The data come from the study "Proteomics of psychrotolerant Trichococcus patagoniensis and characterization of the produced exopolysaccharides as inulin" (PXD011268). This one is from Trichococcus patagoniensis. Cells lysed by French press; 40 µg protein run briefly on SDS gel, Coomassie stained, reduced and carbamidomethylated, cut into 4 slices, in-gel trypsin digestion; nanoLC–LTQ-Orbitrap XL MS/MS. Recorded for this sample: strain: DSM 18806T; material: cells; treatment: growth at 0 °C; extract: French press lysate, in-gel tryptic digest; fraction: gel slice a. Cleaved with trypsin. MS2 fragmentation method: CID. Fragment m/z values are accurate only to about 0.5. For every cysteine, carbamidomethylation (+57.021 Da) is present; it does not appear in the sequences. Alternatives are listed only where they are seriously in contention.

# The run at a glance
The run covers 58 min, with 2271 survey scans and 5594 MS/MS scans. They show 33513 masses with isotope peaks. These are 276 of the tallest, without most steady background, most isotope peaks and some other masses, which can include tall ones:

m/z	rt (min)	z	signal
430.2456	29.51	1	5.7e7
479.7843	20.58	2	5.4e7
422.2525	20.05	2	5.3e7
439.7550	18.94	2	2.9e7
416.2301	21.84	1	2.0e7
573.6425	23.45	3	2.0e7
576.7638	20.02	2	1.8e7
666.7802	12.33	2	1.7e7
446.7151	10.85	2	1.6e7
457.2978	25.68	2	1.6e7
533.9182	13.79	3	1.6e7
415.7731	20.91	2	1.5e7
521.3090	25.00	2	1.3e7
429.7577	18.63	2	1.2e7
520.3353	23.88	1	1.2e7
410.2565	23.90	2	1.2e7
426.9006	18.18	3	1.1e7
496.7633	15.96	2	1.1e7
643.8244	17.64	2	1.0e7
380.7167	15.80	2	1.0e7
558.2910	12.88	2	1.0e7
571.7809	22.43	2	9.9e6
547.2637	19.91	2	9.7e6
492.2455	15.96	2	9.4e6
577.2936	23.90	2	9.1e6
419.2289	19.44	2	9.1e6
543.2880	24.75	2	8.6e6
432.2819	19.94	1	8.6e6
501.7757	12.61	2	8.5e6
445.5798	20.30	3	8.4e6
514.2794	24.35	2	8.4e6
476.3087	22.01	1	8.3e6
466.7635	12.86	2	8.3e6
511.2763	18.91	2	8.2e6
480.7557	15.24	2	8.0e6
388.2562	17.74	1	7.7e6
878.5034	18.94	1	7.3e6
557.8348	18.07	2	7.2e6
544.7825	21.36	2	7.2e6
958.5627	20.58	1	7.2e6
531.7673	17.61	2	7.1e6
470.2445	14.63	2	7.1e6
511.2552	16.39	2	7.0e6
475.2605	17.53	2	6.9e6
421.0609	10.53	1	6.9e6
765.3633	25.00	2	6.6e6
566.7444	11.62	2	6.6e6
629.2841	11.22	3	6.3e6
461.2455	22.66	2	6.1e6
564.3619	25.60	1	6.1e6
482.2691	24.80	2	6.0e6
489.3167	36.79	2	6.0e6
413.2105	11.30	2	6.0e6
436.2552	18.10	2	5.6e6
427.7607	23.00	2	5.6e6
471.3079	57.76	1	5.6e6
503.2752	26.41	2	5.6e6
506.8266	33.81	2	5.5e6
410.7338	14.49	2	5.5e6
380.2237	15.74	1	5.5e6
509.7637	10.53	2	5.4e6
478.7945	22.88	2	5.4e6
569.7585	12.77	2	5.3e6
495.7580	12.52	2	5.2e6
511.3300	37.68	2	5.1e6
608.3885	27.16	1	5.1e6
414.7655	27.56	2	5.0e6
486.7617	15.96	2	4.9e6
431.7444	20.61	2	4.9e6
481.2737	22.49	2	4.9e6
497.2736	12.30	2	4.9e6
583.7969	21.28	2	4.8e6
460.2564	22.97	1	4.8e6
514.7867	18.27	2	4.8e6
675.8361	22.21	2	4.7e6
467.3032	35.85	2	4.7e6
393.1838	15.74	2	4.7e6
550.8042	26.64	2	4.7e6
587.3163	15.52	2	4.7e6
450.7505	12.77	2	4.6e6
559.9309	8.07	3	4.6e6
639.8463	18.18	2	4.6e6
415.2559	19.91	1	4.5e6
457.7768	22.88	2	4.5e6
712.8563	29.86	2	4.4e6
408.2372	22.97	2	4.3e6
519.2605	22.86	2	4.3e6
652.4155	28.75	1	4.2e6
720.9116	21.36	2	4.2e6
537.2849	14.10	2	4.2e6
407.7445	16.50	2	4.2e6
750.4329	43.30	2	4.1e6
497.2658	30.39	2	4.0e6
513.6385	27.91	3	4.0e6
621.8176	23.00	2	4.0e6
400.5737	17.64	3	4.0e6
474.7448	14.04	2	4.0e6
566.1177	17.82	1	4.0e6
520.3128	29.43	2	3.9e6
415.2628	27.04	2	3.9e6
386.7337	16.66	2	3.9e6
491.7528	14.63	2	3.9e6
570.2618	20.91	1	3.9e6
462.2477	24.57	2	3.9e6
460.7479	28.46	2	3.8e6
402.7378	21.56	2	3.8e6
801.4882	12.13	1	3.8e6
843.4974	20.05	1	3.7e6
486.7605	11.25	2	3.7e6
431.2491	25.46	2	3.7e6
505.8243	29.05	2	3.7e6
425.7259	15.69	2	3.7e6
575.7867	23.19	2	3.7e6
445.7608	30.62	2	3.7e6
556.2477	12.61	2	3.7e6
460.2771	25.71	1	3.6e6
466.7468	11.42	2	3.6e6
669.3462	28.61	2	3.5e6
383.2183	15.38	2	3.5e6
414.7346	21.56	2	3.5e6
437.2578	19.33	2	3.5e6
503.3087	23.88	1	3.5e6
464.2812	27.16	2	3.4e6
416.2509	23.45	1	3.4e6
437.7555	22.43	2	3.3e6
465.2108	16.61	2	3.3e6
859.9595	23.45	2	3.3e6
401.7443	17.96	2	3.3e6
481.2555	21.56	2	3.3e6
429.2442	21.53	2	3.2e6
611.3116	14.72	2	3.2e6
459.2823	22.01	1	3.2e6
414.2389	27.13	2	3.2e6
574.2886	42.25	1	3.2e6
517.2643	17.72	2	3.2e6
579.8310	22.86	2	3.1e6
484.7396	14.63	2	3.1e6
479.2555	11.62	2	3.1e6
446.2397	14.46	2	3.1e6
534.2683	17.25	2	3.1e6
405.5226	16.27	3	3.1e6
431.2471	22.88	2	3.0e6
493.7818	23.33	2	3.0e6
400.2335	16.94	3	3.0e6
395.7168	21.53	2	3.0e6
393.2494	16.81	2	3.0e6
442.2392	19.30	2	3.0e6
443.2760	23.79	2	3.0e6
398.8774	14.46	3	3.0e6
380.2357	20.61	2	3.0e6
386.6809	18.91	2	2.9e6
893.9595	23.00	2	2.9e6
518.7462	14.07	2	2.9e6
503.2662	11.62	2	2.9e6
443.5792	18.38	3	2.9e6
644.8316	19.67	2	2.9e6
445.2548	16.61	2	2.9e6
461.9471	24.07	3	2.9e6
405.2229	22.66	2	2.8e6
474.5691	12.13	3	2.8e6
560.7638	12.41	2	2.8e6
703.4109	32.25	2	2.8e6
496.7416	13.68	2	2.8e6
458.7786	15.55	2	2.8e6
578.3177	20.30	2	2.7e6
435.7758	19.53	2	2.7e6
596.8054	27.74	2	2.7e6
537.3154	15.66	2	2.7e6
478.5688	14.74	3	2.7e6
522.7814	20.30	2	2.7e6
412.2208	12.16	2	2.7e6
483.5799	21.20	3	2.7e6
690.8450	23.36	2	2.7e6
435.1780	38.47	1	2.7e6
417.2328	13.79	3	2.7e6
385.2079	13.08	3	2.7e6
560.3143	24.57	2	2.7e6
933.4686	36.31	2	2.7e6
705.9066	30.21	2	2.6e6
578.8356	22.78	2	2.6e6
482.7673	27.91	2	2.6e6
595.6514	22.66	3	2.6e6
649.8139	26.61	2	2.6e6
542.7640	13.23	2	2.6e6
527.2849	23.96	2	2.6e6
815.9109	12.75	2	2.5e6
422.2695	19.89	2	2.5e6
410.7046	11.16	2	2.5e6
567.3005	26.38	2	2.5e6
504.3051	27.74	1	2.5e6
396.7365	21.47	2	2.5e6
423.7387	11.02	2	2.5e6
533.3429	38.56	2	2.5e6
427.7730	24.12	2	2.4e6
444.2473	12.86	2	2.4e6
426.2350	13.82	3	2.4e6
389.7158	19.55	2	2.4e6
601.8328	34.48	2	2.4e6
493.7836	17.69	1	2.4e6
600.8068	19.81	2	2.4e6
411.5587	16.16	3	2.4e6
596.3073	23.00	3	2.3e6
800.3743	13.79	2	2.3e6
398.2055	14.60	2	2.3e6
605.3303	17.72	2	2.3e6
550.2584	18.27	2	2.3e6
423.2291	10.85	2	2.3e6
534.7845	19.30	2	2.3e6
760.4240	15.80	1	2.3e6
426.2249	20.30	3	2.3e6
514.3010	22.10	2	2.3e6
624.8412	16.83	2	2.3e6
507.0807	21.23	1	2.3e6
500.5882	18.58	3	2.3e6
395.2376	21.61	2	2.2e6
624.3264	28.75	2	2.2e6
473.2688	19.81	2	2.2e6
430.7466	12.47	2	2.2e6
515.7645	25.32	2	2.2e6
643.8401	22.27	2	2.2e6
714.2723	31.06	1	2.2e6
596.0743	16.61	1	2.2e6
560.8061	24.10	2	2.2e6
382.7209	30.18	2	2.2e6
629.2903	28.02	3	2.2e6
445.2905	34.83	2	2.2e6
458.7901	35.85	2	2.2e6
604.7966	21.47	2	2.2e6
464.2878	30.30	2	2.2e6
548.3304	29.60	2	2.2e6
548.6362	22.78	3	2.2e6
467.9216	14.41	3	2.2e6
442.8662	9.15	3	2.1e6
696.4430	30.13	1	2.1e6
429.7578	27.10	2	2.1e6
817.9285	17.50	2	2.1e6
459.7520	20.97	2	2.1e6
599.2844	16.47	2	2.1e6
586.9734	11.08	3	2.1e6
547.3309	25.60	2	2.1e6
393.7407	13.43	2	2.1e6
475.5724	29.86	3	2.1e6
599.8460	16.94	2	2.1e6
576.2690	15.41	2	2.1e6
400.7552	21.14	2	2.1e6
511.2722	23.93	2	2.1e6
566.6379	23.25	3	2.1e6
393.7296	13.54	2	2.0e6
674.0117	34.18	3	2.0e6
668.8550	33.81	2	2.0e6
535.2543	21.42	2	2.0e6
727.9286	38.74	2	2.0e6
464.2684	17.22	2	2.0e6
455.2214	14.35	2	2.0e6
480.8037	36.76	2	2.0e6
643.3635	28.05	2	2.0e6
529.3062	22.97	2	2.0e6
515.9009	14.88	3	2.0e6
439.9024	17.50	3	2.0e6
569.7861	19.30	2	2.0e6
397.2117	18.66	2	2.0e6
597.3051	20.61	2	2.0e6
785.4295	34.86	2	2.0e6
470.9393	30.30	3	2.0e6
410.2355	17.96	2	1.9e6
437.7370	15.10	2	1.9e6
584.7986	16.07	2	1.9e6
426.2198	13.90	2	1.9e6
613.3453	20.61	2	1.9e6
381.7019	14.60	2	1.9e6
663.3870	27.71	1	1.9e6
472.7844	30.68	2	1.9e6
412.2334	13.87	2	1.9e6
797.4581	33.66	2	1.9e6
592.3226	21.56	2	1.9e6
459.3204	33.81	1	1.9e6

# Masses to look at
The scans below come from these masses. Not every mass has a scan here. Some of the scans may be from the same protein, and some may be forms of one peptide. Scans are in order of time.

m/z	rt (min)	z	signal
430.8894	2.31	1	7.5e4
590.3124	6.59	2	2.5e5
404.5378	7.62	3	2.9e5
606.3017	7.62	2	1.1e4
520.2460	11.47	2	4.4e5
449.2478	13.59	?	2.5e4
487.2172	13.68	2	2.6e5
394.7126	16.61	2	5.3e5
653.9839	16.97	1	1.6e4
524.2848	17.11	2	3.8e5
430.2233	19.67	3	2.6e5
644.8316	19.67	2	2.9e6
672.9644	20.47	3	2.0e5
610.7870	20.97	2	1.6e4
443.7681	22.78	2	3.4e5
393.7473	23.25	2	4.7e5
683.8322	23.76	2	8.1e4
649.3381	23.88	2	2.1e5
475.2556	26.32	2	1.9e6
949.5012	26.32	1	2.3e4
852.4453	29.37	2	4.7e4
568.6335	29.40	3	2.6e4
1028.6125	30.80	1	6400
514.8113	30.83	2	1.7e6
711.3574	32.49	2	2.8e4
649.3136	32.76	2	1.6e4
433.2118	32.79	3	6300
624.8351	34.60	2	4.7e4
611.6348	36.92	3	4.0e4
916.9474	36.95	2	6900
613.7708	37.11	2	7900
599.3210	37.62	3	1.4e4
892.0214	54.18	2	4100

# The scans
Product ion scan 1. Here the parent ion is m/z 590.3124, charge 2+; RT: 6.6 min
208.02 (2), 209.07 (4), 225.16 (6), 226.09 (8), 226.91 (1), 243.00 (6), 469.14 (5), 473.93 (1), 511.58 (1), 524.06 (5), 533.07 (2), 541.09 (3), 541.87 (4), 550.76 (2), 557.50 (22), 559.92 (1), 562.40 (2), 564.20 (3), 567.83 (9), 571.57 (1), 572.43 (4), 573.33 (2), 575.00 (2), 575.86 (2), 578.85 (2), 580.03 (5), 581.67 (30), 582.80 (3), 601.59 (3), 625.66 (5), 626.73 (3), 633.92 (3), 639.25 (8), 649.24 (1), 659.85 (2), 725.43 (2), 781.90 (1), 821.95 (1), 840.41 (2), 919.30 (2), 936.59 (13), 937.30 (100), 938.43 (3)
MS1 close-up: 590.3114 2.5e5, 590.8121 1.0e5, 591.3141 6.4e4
Fragment assignments: 639.25: y6, 840.41: y8, 937.30: y9, 243.00: b2, 541.09: b5, 725.43: b7, 936.59: b9, 225.16: b2-H2O, 226.09: b2-NH3 or y2-H2O, 938.43: y9 M+1
Proposed sequence: NKPSNPSPNPK (99%)

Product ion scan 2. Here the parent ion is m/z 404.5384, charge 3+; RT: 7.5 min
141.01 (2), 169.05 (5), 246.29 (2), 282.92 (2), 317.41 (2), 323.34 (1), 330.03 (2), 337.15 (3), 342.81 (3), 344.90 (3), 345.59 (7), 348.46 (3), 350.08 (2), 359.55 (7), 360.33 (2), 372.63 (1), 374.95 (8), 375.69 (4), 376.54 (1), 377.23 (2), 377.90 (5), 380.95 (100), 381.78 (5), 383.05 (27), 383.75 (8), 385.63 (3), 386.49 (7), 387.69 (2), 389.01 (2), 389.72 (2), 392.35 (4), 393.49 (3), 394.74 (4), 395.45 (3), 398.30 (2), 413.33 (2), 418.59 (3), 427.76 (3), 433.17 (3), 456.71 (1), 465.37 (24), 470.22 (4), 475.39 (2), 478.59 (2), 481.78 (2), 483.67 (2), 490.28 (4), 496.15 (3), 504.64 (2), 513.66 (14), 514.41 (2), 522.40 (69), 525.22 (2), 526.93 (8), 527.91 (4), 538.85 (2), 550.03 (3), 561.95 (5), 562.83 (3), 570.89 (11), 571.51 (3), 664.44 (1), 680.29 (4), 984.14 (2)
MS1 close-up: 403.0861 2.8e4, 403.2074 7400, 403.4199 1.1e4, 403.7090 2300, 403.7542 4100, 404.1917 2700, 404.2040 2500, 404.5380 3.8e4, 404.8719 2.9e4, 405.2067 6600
Fragment assignments: 496.15: y4, 465.37: y8²⁺, 522.40: y9²⁺, 570.89: y10²⁺, 380.95: y10³⁺, 169.05: b2, 483.67: b9²⁺, 141.01: a2, 513.66: y9-NH3²⁺ or y9-H2O²⁺
Proposed sequence: APNGQTM(+15.99)HIAR (99%)

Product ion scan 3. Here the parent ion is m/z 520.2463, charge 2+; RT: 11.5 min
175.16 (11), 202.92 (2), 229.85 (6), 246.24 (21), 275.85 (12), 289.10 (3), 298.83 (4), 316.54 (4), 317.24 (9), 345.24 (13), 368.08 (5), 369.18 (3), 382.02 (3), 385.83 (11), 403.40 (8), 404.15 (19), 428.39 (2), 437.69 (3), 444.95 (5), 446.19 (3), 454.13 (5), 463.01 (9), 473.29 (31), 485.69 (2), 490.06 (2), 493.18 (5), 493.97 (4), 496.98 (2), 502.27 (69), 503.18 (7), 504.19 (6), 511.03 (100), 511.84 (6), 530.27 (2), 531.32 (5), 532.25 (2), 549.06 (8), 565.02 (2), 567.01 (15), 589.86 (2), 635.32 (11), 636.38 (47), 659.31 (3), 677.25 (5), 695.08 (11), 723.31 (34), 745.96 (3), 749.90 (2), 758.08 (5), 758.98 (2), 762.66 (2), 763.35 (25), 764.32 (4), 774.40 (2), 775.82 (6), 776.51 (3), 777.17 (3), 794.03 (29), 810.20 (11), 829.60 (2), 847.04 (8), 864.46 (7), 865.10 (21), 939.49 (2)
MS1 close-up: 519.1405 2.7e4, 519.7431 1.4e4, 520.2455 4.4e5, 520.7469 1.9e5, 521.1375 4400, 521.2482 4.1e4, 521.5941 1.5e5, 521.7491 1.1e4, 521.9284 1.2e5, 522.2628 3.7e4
Fragment assignments: 175.16: y1, 246.24: y2, 345.24: y3, 473.29: y4, 636.38: y5, 723.31: y6, 810.20: y7, 317.24: b4, 404.15: b5, 567.01: b6, 695.08: b7, 549.06: b6-H2O, 677.25: b7-H2O, 289.10: a4, 511.03: parent-H2O²⁺
Proposed sequence: GGDSSYQVAR (99%)

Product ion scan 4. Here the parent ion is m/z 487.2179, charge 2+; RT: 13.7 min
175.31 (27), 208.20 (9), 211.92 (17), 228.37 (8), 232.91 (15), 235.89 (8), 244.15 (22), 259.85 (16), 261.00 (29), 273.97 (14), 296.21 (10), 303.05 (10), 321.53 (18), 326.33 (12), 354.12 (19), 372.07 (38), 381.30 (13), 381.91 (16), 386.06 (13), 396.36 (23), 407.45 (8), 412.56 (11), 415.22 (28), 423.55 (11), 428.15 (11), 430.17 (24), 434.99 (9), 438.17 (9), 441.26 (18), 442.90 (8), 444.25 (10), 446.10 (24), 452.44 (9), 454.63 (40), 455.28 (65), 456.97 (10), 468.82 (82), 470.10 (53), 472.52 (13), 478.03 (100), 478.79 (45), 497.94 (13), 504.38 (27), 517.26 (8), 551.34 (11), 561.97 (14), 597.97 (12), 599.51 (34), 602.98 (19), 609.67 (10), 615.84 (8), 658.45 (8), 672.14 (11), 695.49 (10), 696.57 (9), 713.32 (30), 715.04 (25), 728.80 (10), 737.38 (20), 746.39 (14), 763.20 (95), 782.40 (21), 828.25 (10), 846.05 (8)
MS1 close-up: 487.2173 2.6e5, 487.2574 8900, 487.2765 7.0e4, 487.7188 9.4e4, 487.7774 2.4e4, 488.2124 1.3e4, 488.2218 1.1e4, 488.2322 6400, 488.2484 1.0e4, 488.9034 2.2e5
Fragment assignments: no assignments
Proposed sequence: no peptide assigned

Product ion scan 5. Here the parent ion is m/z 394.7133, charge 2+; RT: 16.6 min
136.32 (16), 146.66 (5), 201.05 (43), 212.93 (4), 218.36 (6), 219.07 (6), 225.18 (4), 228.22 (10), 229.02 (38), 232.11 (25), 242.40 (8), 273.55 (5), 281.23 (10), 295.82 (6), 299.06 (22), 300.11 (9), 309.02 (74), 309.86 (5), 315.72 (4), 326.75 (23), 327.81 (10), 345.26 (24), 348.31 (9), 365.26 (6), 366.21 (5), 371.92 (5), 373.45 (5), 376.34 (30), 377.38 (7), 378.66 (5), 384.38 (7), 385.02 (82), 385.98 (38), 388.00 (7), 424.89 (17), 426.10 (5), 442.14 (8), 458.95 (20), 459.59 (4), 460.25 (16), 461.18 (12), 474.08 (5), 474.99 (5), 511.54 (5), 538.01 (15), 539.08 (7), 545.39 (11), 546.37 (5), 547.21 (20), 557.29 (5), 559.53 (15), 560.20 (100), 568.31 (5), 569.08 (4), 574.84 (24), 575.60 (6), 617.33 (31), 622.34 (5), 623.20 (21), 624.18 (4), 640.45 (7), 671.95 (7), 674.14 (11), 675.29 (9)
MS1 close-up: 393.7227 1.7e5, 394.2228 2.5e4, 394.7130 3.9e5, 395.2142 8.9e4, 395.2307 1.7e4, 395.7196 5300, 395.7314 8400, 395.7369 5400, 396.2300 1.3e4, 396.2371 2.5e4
Fragment assignments: no assignments
Proposed sequence: no peptide assigned

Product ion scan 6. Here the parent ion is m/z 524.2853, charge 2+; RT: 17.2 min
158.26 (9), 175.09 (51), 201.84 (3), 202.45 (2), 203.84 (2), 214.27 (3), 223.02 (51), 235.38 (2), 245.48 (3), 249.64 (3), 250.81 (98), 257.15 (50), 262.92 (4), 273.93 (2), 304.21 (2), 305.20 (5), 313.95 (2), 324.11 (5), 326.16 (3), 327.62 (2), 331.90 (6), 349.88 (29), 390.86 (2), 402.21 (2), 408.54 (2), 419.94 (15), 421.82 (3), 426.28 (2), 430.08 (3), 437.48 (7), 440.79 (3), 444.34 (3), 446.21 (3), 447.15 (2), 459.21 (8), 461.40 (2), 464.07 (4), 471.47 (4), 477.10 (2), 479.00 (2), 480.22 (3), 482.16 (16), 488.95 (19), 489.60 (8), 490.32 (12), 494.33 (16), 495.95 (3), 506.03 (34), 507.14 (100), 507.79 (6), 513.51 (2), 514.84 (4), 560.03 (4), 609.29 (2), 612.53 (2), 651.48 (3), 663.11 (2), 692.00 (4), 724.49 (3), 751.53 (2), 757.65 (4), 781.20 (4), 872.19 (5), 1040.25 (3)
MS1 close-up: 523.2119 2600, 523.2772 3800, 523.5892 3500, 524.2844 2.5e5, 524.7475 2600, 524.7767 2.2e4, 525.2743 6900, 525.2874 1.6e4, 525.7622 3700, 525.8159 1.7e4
Fragment assignments: no assignments
Proposed sequence: unassigned

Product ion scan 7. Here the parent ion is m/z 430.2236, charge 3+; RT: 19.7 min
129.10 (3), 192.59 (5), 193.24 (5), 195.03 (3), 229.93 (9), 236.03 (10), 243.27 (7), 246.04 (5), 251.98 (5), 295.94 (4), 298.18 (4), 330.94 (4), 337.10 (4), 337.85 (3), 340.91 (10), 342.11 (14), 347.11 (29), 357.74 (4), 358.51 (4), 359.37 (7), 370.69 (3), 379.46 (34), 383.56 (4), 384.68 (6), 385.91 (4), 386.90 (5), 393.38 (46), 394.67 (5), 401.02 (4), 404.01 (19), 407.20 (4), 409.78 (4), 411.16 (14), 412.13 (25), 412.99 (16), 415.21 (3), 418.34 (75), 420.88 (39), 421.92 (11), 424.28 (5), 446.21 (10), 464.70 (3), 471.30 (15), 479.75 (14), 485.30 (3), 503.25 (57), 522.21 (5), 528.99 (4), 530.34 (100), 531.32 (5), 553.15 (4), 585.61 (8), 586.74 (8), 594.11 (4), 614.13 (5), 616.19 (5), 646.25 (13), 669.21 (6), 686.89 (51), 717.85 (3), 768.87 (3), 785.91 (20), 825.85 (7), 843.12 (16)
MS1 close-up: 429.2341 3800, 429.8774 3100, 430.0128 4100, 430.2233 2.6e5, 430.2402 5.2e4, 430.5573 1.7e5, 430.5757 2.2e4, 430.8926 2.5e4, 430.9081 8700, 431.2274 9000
Fragment assignments: 246.04: y2, 347.11: y3, 446.21: y4, 503.25: y5, 479.75: y9²⁺, 594.11: y11²⁺, 330.94: b3, 393.38: b7²⁺, 843.12: b8
Proposed sequence: TNDIENVGVTAR (99%)

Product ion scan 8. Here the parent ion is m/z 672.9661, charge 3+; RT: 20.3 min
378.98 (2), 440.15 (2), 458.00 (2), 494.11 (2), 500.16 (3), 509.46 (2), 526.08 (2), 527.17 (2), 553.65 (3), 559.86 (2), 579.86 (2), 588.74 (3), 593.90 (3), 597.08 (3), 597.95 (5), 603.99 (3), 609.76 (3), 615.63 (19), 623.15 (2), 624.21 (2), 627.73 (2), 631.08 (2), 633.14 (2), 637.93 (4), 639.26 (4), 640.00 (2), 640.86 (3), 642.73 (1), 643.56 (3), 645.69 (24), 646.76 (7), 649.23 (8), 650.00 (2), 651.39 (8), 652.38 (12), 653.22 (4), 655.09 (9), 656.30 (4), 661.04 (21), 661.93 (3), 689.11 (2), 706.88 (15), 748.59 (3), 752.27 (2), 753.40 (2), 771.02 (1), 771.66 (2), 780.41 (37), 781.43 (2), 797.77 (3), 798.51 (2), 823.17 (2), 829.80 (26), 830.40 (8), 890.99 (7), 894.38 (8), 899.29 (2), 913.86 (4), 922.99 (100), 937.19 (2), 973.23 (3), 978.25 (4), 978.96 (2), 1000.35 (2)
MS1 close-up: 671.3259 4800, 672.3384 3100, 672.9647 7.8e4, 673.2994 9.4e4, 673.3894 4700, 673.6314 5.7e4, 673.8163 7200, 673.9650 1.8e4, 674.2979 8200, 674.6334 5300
Fragment assignments: 752.27: y6, 1000.35: y8, 597.95: y10²⁺, 780.41: y13²⁺, 829.80: y14²⁺, 894.38: y15²⁺, 922.99: y16²⁺, 615.63: y16³⁺, 559.86: b11²⁺
Proposed sequence: ATGEVM(+31.99)AMGHTFEESM(+15.99)LK (50%); ATGEVMAM(+31.99)GHTFEESM(+15.99)LK (40%)
The site of the modification is ambiguous.

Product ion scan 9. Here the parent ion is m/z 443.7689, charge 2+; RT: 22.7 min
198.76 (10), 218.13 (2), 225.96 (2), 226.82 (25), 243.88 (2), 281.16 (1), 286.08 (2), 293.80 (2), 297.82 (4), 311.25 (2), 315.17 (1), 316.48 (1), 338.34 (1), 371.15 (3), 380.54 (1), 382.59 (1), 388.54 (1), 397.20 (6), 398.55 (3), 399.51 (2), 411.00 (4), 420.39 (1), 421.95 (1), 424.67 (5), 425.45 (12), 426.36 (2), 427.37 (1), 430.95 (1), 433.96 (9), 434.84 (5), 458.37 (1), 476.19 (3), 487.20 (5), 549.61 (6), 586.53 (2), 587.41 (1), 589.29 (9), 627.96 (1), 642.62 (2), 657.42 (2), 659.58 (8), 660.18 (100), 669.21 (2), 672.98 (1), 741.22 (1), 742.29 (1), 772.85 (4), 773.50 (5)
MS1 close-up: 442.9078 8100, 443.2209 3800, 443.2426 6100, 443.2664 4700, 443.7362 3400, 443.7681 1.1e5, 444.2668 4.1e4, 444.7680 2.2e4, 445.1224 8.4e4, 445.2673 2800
Fragment assignments: 476.19: y4, 589.29: y5, 660.18: y6, 226.82: b2, 411.00: b4, 198.76: a2
Proposed sequence: ILAIEEAK (80%)

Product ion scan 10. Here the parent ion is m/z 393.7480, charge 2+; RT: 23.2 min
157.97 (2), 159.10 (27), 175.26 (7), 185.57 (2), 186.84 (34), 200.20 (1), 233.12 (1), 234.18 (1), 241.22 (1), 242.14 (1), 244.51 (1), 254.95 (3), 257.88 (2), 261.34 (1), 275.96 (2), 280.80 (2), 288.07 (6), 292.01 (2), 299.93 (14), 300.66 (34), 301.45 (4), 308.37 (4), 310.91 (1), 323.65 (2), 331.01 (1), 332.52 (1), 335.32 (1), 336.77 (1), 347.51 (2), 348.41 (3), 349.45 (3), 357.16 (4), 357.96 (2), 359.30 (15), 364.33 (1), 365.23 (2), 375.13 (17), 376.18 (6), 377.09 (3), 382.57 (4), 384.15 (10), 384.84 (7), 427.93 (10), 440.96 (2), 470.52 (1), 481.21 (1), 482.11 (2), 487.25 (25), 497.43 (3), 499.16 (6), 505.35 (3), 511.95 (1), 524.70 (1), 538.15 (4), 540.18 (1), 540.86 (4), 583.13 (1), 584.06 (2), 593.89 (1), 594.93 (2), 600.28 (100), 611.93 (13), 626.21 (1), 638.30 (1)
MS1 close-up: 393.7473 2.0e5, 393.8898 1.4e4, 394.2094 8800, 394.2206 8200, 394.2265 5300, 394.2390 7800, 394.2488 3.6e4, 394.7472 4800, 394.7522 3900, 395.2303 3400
Fragment assignments: 288.07: y2, 359.30: y3, 487.25: y4, 600.28: y5, 300.66: y5²⁺, 186.84: b2, 299.93: b3, 427.93: b4, 499.16: b5, 159.10: a2
Proposed sequence: SVLQAIR (80%)

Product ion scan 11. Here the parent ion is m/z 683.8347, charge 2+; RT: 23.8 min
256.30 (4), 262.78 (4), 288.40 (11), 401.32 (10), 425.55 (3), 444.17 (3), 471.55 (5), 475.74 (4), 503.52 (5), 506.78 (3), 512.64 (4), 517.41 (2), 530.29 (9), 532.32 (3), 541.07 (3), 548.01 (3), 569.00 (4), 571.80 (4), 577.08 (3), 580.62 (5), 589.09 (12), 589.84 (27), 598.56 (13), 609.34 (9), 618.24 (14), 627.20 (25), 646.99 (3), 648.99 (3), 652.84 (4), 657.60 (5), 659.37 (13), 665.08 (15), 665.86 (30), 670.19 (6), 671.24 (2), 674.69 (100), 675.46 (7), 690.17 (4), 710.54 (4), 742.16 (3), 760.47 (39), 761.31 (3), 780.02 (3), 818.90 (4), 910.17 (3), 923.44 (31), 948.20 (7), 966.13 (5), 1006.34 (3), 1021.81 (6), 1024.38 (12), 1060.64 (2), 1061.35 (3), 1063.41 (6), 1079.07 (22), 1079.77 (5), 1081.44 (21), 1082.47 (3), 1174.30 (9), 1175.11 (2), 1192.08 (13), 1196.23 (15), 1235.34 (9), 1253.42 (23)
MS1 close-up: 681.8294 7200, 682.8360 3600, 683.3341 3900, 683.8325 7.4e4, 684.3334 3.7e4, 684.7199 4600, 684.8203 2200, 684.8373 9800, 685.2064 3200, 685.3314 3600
Fragment assignments: 288.40: y2, 401.32: y3, 530.29: y4, 659.37: y5, 760.47: y6, 923.44: y7, 1024.38: y8, 1081.44: y9, 1196.23: y10, 1253.42: y11, 627.20: y11²⁺, 444.17: b5, 966.13: b9, 1006.34: y8-H2O, 1063.41: y9-H2O, 589.84: y10-H2O²⁺, 618.24: y11-H2O²⁺, 589.09: b6-H2O, 690.17: b7-H2O, 948.20: b9-H2O, 1061.35: b10-H2O, 1174.30: b11-H2O, 674.69: parent-H2O²⁺, 761.31: y6 M+1, 1082.47: y9 M+1, 1175.11: b11-H2O M+1
Proposed sequence: IGDGTM(+31.99)TEEIIR (90%)

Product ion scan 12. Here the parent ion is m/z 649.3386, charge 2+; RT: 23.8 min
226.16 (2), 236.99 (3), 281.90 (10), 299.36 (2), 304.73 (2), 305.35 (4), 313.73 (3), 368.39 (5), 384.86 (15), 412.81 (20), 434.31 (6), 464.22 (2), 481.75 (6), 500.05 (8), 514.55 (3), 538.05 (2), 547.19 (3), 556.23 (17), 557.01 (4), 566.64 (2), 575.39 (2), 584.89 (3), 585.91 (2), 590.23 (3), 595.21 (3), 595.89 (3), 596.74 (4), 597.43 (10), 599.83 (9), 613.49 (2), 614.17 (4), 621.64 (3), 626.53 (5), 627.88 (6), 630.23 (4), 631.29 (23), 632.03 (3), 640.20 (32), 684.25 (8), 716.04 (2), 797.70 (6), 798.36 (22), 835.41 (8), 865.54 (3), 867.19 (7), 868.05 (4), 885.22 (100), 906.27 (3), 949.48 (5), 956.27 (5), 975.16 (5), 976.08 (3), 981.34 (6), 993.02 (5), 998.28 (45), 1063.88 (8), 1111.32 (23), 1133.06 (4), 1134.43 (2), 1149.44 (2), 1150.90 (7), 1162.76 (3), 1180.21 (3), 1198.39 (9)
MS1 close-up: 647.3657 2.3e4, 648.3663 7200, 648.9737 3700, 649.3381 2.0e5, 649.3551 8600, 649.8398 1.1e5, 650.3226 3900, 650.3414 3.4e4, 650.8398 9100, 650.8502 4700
Fragment assignments: 798.36: y7, 885.22: y8, 998.28: y9, 1111.32: y10, 556.23: y10²⁺, 1198.39: y11, 599.83: y11²⁺, 412.81: b4, 500.05: b5, 614.17: b6, 867.19: y8-H2O, 981.34: y9-NH3, 281.90: b3-H2O, 1134.43: b11-NH3, 640.20: parent-H2O²⁺, 868.05: y8-H2O M+1
Proposed sequence: VSLISNSYEASK (99%)

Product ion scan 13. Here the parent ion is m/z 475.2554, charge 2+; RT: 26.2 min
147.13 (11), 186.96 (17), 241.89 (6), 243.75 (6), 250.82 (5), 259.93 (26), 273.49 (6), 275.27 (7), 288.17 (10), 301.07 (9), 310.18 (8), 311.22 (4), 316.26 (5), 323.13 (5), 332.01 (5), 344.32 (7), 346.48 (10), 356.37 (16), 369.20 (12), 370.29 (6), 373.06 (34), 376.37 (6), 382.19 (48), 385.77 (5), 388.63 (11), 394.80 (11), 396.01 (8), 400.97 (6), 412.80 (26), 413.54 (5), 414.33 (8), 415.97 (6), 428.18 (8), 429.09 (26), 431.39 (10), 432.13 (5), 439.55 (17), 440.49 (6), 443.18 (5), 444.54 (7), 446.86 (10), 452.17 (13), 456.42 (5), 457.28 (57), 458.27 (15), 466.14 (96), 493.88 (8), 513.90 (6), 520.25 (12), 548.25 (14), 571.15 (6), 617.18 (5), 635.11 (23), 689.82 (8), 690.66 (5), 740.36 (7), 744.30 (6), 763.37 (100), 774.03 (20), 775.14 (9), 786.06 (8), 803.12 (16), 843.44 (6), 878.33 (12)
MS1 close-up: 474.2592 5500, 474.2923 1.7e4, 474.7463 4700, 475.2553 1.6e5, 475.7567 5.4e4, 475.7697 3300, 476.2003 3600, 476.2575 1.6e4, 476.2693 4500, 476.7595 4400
Fragment assignments: 147.13: y1, 259.93: y2, 373.06: y3, 520.25: y4, 635.11: y5, 763.37: y6, 382.19: y6²⁺, 878.33: y7, 439.55: y7²⁺, 186.96: b2, 803.12: b7, 617.18: y5-H2O, 466.14: parent-H2O²⁺
Proposed sequence: ADQDFIIK (99%)

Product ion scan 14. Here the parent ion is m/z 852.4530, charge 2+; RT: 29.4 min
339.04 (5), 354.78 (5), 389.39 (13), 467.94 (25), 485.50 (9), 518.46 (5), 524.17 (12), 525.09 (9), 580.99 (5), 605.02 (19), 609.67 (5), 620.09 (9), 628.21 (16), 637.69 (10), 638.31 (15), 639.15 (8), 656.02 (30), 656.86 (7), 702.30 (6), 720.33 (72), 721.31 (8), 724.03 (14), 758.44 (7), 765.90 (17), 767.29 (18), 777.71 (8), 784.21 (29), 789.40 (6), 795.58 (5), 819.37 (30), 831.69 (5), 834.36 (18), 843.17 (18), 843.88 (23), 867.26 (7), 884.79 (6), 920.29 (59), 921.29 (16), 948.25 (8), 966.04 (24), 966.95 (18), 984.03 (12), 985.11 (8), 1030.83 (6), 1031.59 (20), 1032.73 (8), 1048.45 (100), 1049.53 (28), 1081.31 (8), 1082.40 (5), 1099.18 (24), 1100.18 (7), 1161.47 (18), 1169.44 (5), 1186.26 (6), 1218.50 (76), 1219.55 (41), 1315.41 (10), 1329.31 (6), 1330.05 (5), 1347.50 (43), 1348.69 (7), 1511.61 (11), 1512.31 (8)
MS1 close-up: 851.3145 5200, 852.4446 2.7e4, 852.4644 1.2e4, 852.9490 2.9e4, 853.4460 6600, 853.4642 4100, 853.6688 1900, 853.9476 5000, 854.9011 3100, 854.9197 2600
Fragment assignments: 605.02: y5, 720.33: y6, 819.37: y7, 920.29: y8, 1048.45: y9, 1161.47: y10, 1218.50: y11, 609.67: y11²⁺, 1347.50: y12, 724.03: y13²⁺, 656.02: b7, 784.21: b8, 1099.18: b11, 1186.26: b12, 1315.41: b13, 702.30: y6-H2O, 758.44: y14-H2O²⁺, 339.04: b4-H2O, 467.94: b5-H2O, 638.31: b7-H2O, 867.26: b9-H2O, 1081.31: b11-H2O, 1169.44: b12-NH3, 1511.61: b15-H2O, 628.21: a7, 767.29: b8-NH3 or y14²⁺, 843.17: parent-H2O²⁺, 639.15: b7-H2O M+1, 656.86: b7 M+1, 721.31: y6 M+1, 921.29: y8 M+1, 1049.53: y9 M+1, 1100.18: b11 M+1, 1219.55: y11 M+1, 1348.69: y12 M+1
Proposed sequence: LGSVEGIQTVDSETLR (99%)

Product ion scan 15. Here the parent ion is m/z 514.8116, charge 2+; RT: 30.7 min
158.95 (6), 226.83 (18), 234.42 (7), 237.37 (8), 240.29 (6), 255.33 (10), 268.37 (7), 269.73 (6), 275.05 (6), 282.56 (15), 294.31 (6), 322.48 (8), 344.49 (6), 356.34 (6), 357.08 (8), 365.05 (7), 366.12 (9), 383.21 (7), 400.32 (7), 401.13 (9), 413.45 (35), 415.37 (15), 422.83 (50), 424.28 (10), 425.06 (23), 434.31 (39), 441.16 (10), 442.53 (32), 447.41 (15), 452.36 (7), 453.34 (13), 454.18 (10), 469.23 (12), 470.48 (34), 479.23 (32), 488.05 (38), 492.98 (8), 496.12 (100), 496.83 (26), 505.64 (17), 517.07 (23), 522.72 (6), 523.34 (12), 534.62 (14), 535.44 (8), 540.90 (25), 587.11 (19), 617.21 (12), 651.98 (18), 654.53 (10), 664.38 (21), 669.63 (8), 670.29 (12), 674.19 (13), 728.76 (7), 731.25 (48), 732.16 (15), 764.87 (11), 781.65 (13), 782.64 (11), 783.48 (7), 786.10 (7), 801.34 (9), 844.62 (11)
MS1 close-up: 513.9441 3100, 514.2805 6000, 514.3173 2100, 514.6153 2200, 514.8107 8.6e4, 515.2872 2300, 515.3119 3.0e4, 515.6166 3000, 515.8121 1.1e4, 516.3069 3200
Fragment assignments: 488.05: y4, 587.11: y5, 674.19: y6, 731.25: y7, 366.12: y7²⁺, 422.83: y8²⁺, 357.08: y3-H2O or y7-H2O²⁺, 505.64: parent-H2O²⁺, 732.16: y7 M+1
Proposed sequence: LAIGSVIEAR (99%)

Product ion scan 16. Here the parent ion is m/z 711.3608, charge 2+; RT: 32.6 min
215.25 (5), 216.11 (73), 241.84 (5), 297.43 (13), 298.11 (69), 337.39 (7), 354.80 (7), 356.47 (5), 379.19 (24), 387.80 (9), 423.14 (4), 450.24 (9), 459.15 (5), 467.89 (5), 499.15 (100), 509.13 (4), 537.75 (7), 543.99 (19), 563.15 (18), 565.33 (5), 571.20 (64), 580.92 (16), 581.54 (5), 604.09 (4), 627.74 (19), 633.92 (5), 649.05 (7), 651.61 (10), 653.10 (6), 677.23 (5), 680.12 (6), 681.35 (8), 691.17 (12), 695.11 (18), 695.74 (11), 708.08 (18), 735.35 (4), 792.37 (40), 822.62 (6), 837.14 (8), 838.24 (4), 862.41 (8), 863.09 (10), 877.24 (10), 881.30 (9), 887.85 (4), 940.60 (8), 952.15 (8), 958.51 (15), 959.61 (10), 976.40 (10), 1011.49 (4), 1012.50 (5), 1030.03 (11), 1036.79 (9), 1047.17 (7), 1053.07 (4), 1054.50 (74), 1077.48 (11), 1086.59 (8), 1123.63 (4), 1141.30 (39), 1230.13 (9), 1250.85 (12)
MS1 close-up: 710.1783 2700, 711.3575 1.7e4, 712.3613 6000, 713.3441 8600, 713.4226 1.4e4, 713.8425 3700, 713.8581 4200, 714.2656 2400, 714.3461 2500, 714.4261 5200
Fragment assignments: no assignments
Proposed sequence: unassigned

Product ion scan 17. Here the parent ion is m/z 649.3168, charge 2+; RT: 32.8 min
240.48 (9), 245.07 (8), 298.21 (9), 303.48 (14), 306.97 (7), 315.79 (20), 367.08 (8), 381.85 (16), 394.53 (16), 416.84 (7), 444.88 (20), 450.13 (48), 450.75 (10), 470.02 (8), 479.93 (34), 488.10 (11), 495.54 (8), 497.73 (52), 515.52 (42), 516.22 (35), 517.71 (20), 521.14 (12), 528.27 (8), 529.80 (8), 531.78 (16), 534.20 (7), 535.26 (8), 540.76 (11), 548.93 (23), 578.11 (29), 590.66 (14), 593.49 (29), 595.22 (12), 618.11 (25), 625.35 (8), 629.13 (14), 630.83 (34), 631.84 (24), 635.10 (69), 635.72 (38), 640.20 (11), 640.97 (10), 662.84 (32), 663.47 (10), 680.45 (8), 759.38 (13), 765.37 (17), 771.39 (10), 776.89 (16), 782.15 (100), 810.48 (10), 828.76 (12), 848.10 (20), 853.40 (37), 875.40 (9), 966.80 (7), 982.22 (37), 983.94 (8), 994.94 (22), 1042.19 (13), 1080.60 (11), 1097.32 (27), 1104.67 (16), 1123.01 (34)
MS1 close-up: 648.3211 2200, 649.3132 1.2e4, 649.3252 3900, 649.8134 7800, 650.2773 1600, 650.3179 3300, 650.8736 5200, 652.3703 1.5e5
Fragment assignments: 450.13: y3, 578.11: y4, 635.10: y5, 782.15: y6, 853.40: y7, 982.22: y8, 1097.32: y9, 315.79: b3, 444.88: b4, 516.22: b5, 662.84: b6, 848.10: b8, 618.11: y5-NH3, 416.84: a4, 640.20: parent-H2O²⁺
Proposed sequence: SLDEAFGQFQR (99%)

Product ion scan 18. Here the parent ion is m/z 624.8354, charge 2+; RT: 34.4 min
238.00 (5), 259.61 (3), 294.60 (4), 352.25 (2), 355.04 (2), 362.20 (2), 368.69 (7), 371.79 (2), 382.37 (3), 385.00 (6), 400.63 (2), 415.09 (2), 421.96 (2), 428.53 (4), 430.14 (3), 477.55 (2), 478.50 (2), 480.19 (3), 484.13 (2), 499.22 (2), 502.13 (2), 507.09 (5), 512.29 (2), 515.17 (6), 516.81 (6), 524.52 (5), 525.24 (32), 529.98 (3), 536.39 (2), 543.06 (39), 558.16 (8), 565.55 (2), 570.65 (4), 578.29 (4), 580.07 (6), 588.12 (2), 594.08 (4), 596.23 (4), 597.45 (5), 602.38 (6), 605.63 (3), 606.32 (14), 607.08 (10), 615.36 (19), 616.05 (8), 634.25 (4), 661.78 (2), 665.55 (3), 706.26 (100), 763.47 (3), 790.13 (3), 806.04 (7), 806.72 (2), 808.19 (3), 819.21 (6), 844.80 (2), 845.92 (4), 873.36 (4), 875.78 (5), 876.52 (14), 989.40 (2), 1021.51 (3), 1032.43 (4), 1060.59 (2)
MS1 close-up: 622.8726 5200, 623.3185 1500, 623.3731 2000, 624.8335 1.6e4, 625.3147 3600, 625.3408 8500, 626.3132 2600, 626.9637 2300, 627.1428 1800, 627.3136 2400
Fragment assignments: 480.19: y4, 706.26: y6, 819.21: y7, 876.52: y8, 989.40: y9, 430.14: b5, 543.06: b6, 355.04: b4-H2O, 525.24: b6-H2O, 615.36: parent-H2O²⁺
Proposed sequence: TGTLGIPEFGTR (90%)

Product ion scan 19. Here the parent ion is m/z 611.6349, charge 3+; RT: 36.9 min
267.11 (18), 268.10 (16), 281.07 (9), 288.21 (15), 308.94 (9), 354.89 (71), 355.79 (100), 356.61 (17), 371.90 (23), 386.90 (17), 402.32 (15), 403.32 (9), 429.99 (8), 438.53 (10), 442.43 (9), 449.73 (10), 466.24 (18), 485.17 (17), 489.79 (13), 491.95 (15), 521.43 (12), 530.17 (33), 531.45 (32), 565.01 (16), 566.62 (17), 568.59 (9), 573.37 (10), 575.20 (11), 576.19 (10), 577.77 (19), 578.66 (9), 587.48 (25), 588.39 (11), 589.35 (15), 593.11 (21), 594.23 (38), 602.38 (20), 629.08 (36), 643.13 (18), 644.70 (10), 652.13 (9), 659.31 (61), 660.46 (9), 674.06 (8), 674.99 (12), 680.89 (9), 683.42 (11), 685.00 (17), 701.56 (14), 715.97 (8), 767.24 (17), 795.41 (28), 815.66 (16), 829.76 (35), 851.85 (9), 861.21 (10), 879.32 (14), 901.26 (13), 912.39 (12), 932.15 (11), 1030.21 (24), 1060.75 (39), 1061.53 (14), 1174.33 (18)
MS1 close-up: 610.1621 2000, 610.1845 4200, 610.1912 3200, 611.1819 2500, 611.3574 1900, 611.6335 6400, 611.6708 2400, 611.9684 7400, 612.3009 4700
Fragment assignments: 288.21: y2, 402.32: y3, 659.31: y5, 901.26: y7, 767.24: y13²⁺, 795.41: y14²⁺, 629.08: b6, 861.21: b8, 932.15: b9, 531.45: b10²⁺, 1174.33: b11, 829.76: b15²⁺, 530.17: y4 or b5, 652.13: y11²⁺ or b12²⁺, 660.46: y5 M+1
Proposed sequence: DQGQTVTMAEIEQNIR (99%)

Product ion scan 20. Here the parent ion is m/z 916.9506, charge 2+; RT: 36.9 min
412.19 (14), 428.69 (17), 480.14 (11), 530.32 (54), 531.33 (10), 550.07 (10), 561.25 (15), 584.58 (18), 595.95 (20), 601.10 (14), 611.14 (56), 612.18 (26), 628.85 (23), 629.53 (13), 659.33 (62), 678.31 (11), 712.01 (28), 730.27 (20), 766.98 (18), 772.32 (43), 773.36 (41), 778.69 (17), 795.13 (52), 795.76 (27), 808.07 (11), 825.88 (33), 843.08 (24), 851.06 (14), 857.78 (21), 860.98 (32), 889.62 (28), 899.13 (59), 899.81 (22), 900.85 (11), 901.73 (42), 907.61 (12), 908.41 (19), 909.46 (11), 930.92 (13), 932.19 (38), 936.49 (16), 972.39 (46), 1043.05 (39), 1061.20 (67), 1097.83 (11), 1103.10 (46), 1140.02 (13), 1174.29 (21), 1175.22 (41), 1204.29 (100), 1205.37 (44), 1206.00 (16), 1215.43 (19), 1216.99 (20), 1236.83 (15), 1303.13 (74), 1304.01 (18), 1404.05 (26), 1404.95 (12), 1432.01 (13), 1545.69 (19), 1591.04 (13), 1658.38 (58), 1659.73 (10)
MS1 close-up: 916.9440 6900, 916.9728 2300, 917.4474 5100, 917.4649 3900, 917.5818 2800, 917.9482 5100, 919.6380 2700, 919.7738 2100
The same neutral mass as scan 19, in a different charge state and at about the same time. Recurring here: that scan's b6, b8, b9, b11, y5, y13²⁺ and y14²⁺.
Fragment assignments: 530.32: y4, 659.33: y5, 772.32: y6, 972.39: y8, 1103.10: y9, 1204.29: y10, 766.98: y13²⁺, 795.13: y14²⁺, 628.85: b6, 730.27: b7, 860.98: b8, 932.19: b9, 1061.20: b10, 1174.29: b11, 1545.69: b14, 1658.38: b15, 611.14: b6-H2O, 712.01: b7-H2O, 843.08: b8-H2O, 601.10: a6, 907.61: parent-H2O²⁺, 531.33: y4 M+1, 1205.37: y10 M+1
Proposed sequence: DQGQTVTMAEIEQNIR (99%)

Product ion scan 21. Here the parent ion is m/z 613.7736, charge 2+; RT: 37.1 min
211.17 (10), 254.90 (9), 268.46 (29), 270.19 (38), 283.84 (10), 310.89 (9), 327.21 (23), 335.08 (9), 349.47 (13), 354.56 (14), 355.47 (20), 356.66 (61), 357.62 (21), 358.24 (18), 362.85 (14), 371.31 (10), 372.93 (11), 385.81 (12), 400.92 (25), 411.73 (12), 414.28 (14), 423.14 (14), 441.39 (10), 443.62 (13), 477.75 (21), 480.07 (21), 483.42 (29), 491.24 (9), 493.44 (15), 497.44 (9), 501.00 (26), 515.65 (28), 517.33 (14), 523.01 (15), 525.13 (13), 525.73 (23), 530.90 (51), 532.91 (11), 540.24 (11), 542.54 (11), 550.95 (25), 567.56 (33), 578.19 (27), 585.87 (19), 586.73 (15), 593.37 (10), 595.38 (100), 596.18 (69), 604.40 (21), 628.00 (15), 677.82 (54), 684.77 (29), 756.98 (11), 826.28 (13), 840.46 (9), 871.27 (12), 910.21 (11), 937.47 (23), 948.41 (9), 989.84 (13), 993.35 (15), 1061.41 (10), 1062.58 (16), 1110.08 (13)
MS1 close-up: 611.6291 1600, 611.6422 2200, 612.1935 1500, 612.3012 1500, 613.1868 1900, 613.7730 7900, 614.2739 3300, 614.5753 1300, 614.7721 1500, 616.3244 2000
Fragment assignments: no assignments
Proposed sequence: unknown

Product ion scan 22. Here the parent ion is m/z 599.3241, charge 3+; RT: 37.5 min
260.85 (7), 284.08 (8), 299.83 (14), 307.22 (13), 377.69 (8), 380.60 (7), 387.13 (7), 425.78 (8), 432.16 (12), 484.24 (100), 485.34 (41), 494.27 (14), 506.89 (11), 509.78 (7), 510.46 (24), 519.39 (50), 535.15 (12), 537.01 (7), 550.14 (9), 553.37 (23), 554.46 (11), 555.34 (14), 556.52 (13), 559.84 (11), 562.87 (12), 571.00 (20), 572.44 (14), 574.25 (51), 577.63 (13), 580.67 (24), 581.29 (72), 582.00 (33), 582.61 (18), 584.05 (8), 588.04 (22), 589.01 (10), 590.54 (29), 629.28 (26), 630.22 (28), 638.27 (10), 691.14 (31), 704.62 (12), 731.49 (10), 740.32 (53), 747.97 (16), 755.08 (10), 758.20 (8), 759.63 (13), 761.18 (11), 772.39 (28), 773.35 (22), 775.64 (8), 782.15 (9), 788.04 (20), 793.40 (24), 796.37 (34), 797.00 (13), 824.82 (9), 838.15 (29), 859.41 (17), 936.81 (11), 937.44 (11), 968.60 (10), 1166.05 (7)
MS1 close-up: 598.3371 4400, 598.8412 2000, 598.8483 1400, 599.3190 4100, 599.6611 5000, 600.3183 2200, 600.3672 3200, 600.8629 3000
Fragment assignments: 630.22: y6, 758.20: y7, 859.41: y8, 553.37: y10²⁺, 638.27: y12²⁺, 691.14: b6, 838.15: b7, 937.44: b8, 519.39: b9²⁺, 584.05: b10²⁺, 704.62: b12²⁺, 797.00: b14²⁺, 550.14: a5, 740.32: b13²⁺ or y7-H2O
Proposed sequence: LFLM(+15.99)GIM(+15.99)VTQNQALGK (90%)

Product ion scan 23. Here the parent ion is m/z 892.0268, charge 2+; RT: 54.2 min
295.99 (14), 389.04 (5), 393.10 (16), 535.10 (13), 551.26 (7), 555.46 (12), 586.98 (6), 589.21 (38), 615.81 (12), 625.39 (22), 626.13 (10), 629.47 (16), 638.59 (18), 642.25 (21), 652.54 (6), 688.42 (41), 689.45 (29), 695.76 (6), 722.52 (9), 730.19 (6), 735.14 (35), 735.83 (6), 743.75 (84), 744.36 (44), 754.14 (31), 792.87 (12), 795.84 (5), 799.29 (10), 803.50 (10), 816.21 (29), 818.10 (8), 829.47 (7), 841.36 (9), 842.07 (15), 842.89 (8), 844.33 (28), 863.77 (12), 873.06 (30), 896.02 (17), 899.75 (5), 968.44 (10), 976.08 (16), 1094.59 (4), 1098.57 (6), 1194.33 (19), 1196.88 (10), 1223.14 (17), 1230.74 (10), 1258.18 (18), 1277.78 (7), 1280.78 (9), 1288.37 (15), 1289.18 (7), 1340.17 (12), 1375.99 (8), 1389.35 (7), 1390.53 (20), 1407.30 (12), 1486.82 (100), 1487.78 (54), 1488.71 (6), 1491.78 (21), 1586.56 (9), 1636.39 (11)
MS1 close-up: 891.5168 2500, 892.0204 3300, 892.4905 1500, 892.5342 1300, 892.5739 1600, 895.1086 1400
Fragment assignments: no assignments
Proposed sequence: unidentified

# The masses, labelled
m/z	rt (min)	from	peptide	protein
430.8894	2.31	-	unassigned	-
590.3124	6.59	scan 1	NKPSNPSPNPK	infB
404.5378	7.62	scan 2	APNGQTM(+15.99)HIAR	alaS
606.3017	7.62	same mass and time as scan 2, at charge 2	APNGQTM(+15.99)HIAR	alaS
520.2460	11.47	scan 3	GGDSSYQVAR	Type I restriction enzyme endonuclease subunit (A0A2T5IJC6)
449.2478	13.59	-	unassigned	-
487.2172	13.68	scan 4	unassigned	-
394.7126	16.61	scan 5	unassigned	-
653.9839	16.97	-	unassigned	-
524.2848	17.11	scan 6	unassigned	-
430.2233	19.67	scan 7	TNDIENVGVTAR	alaS
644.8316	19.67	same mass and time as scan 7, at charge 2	TNDIENVGVTAR	alaS
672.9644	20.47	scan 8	ATGEVM(+31.99)AMGHTFEESM(+15.99)LK (site uncertain)	Carbamoyl-phosphate synthase large subunit (A0A2T5IIM5)
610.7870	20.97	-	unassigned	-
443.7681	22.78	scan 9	ILAIEEAK (uncertain)	Type I restriction enzyme endonuclease subunit (A0A2T5IJC6), if the peptide is right
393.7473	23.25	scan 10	SVLQAIR (uncertain)	polC, if the peptide is right
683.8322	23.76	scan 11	IGDGTM(+31.99)TEEIIR	Formate acetyltransferase (A0A2T5IKY9)
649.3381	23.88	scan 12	VSLISNSYEASK	Type I restriction enzyme endonuclease subunit (A0A2T5IJC6)
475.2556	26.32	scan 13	ADQDFIIK	alaS
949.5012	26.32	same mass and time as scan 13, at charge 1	ADQDFIIK	alaS
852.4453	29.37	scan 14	LGSVEGIQTVDSETLR	Type I restriction enzyme endonuclease subunit (A0A2T5IJC6)
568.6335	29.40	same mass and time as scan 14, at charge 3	LGSVEGIQTVDSETLR	Type I restriction enzyme endonuclease subunit (A0A2T5IJC6)
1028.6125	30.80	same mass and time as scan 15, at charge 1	LAIGSVIEAR	infB
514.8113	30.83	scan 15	LAIGSVIEAR	infB
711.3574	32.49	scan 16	unassigned	-
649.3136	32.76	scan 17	SLDEAFGQFQR	Type I restriction enzyme endonuclease subunit (A0A2T5IJC6)
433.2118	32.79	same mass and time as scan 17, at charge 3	SLDEAFGQFQR	Type I restriction enzyme endonuclease subunit (A0A2T5IJC6)
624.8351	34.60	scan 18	TGTLGIPEFGTR	polC
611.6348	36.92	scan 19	DQGQTVTMAEIEQNIR	Carbamoyl-phosphate synthase large subunit (A0A2T5IIM5)
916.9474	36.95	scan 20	DQGQTVTMAEIEQNIR	Carbamoyl-phosphate synthase large subunit (A0A2T5IIM5)
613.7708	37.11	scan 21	unassigned	-
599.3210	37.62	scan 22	LFLM(+15.99)GIM(+15.99)VTQNQALGK	infB
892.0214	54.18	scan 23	unassigned	-

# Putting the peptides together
- Scans 1, 15 and 22: 3 peptides of Translation initiation factor IF-2 (infB, A0A2T5IKA0). These scans cover residues 102-112, 264-279 and 494-503 of its 817 residues.
- Scans 2, 7 and 13: 3 peptides of Alanine--tRNA ligase (alaS, A0A2T5IR94). These scans cover residues 72-83, 347-354 and 532-542 of its 883 residues.
- Scans 3, 12, 14 and 17: 4 peptides of Type I restriction enzyme endonuclease subunit (C8U37_11129, A0A2T5IJC6). These scans cover residues 77-88, 127-136, 168-178 and 881-896 of its 1027 residues. Scan 9 may belong here too.
- Scans 8, 19 and 20: 2 peptides of Carbamoyl-phosphate synthase large subunit (C8U37_11389, A0A2T5IIM5). These scans cover residues 378-395 and 412-427 of its 483 residues.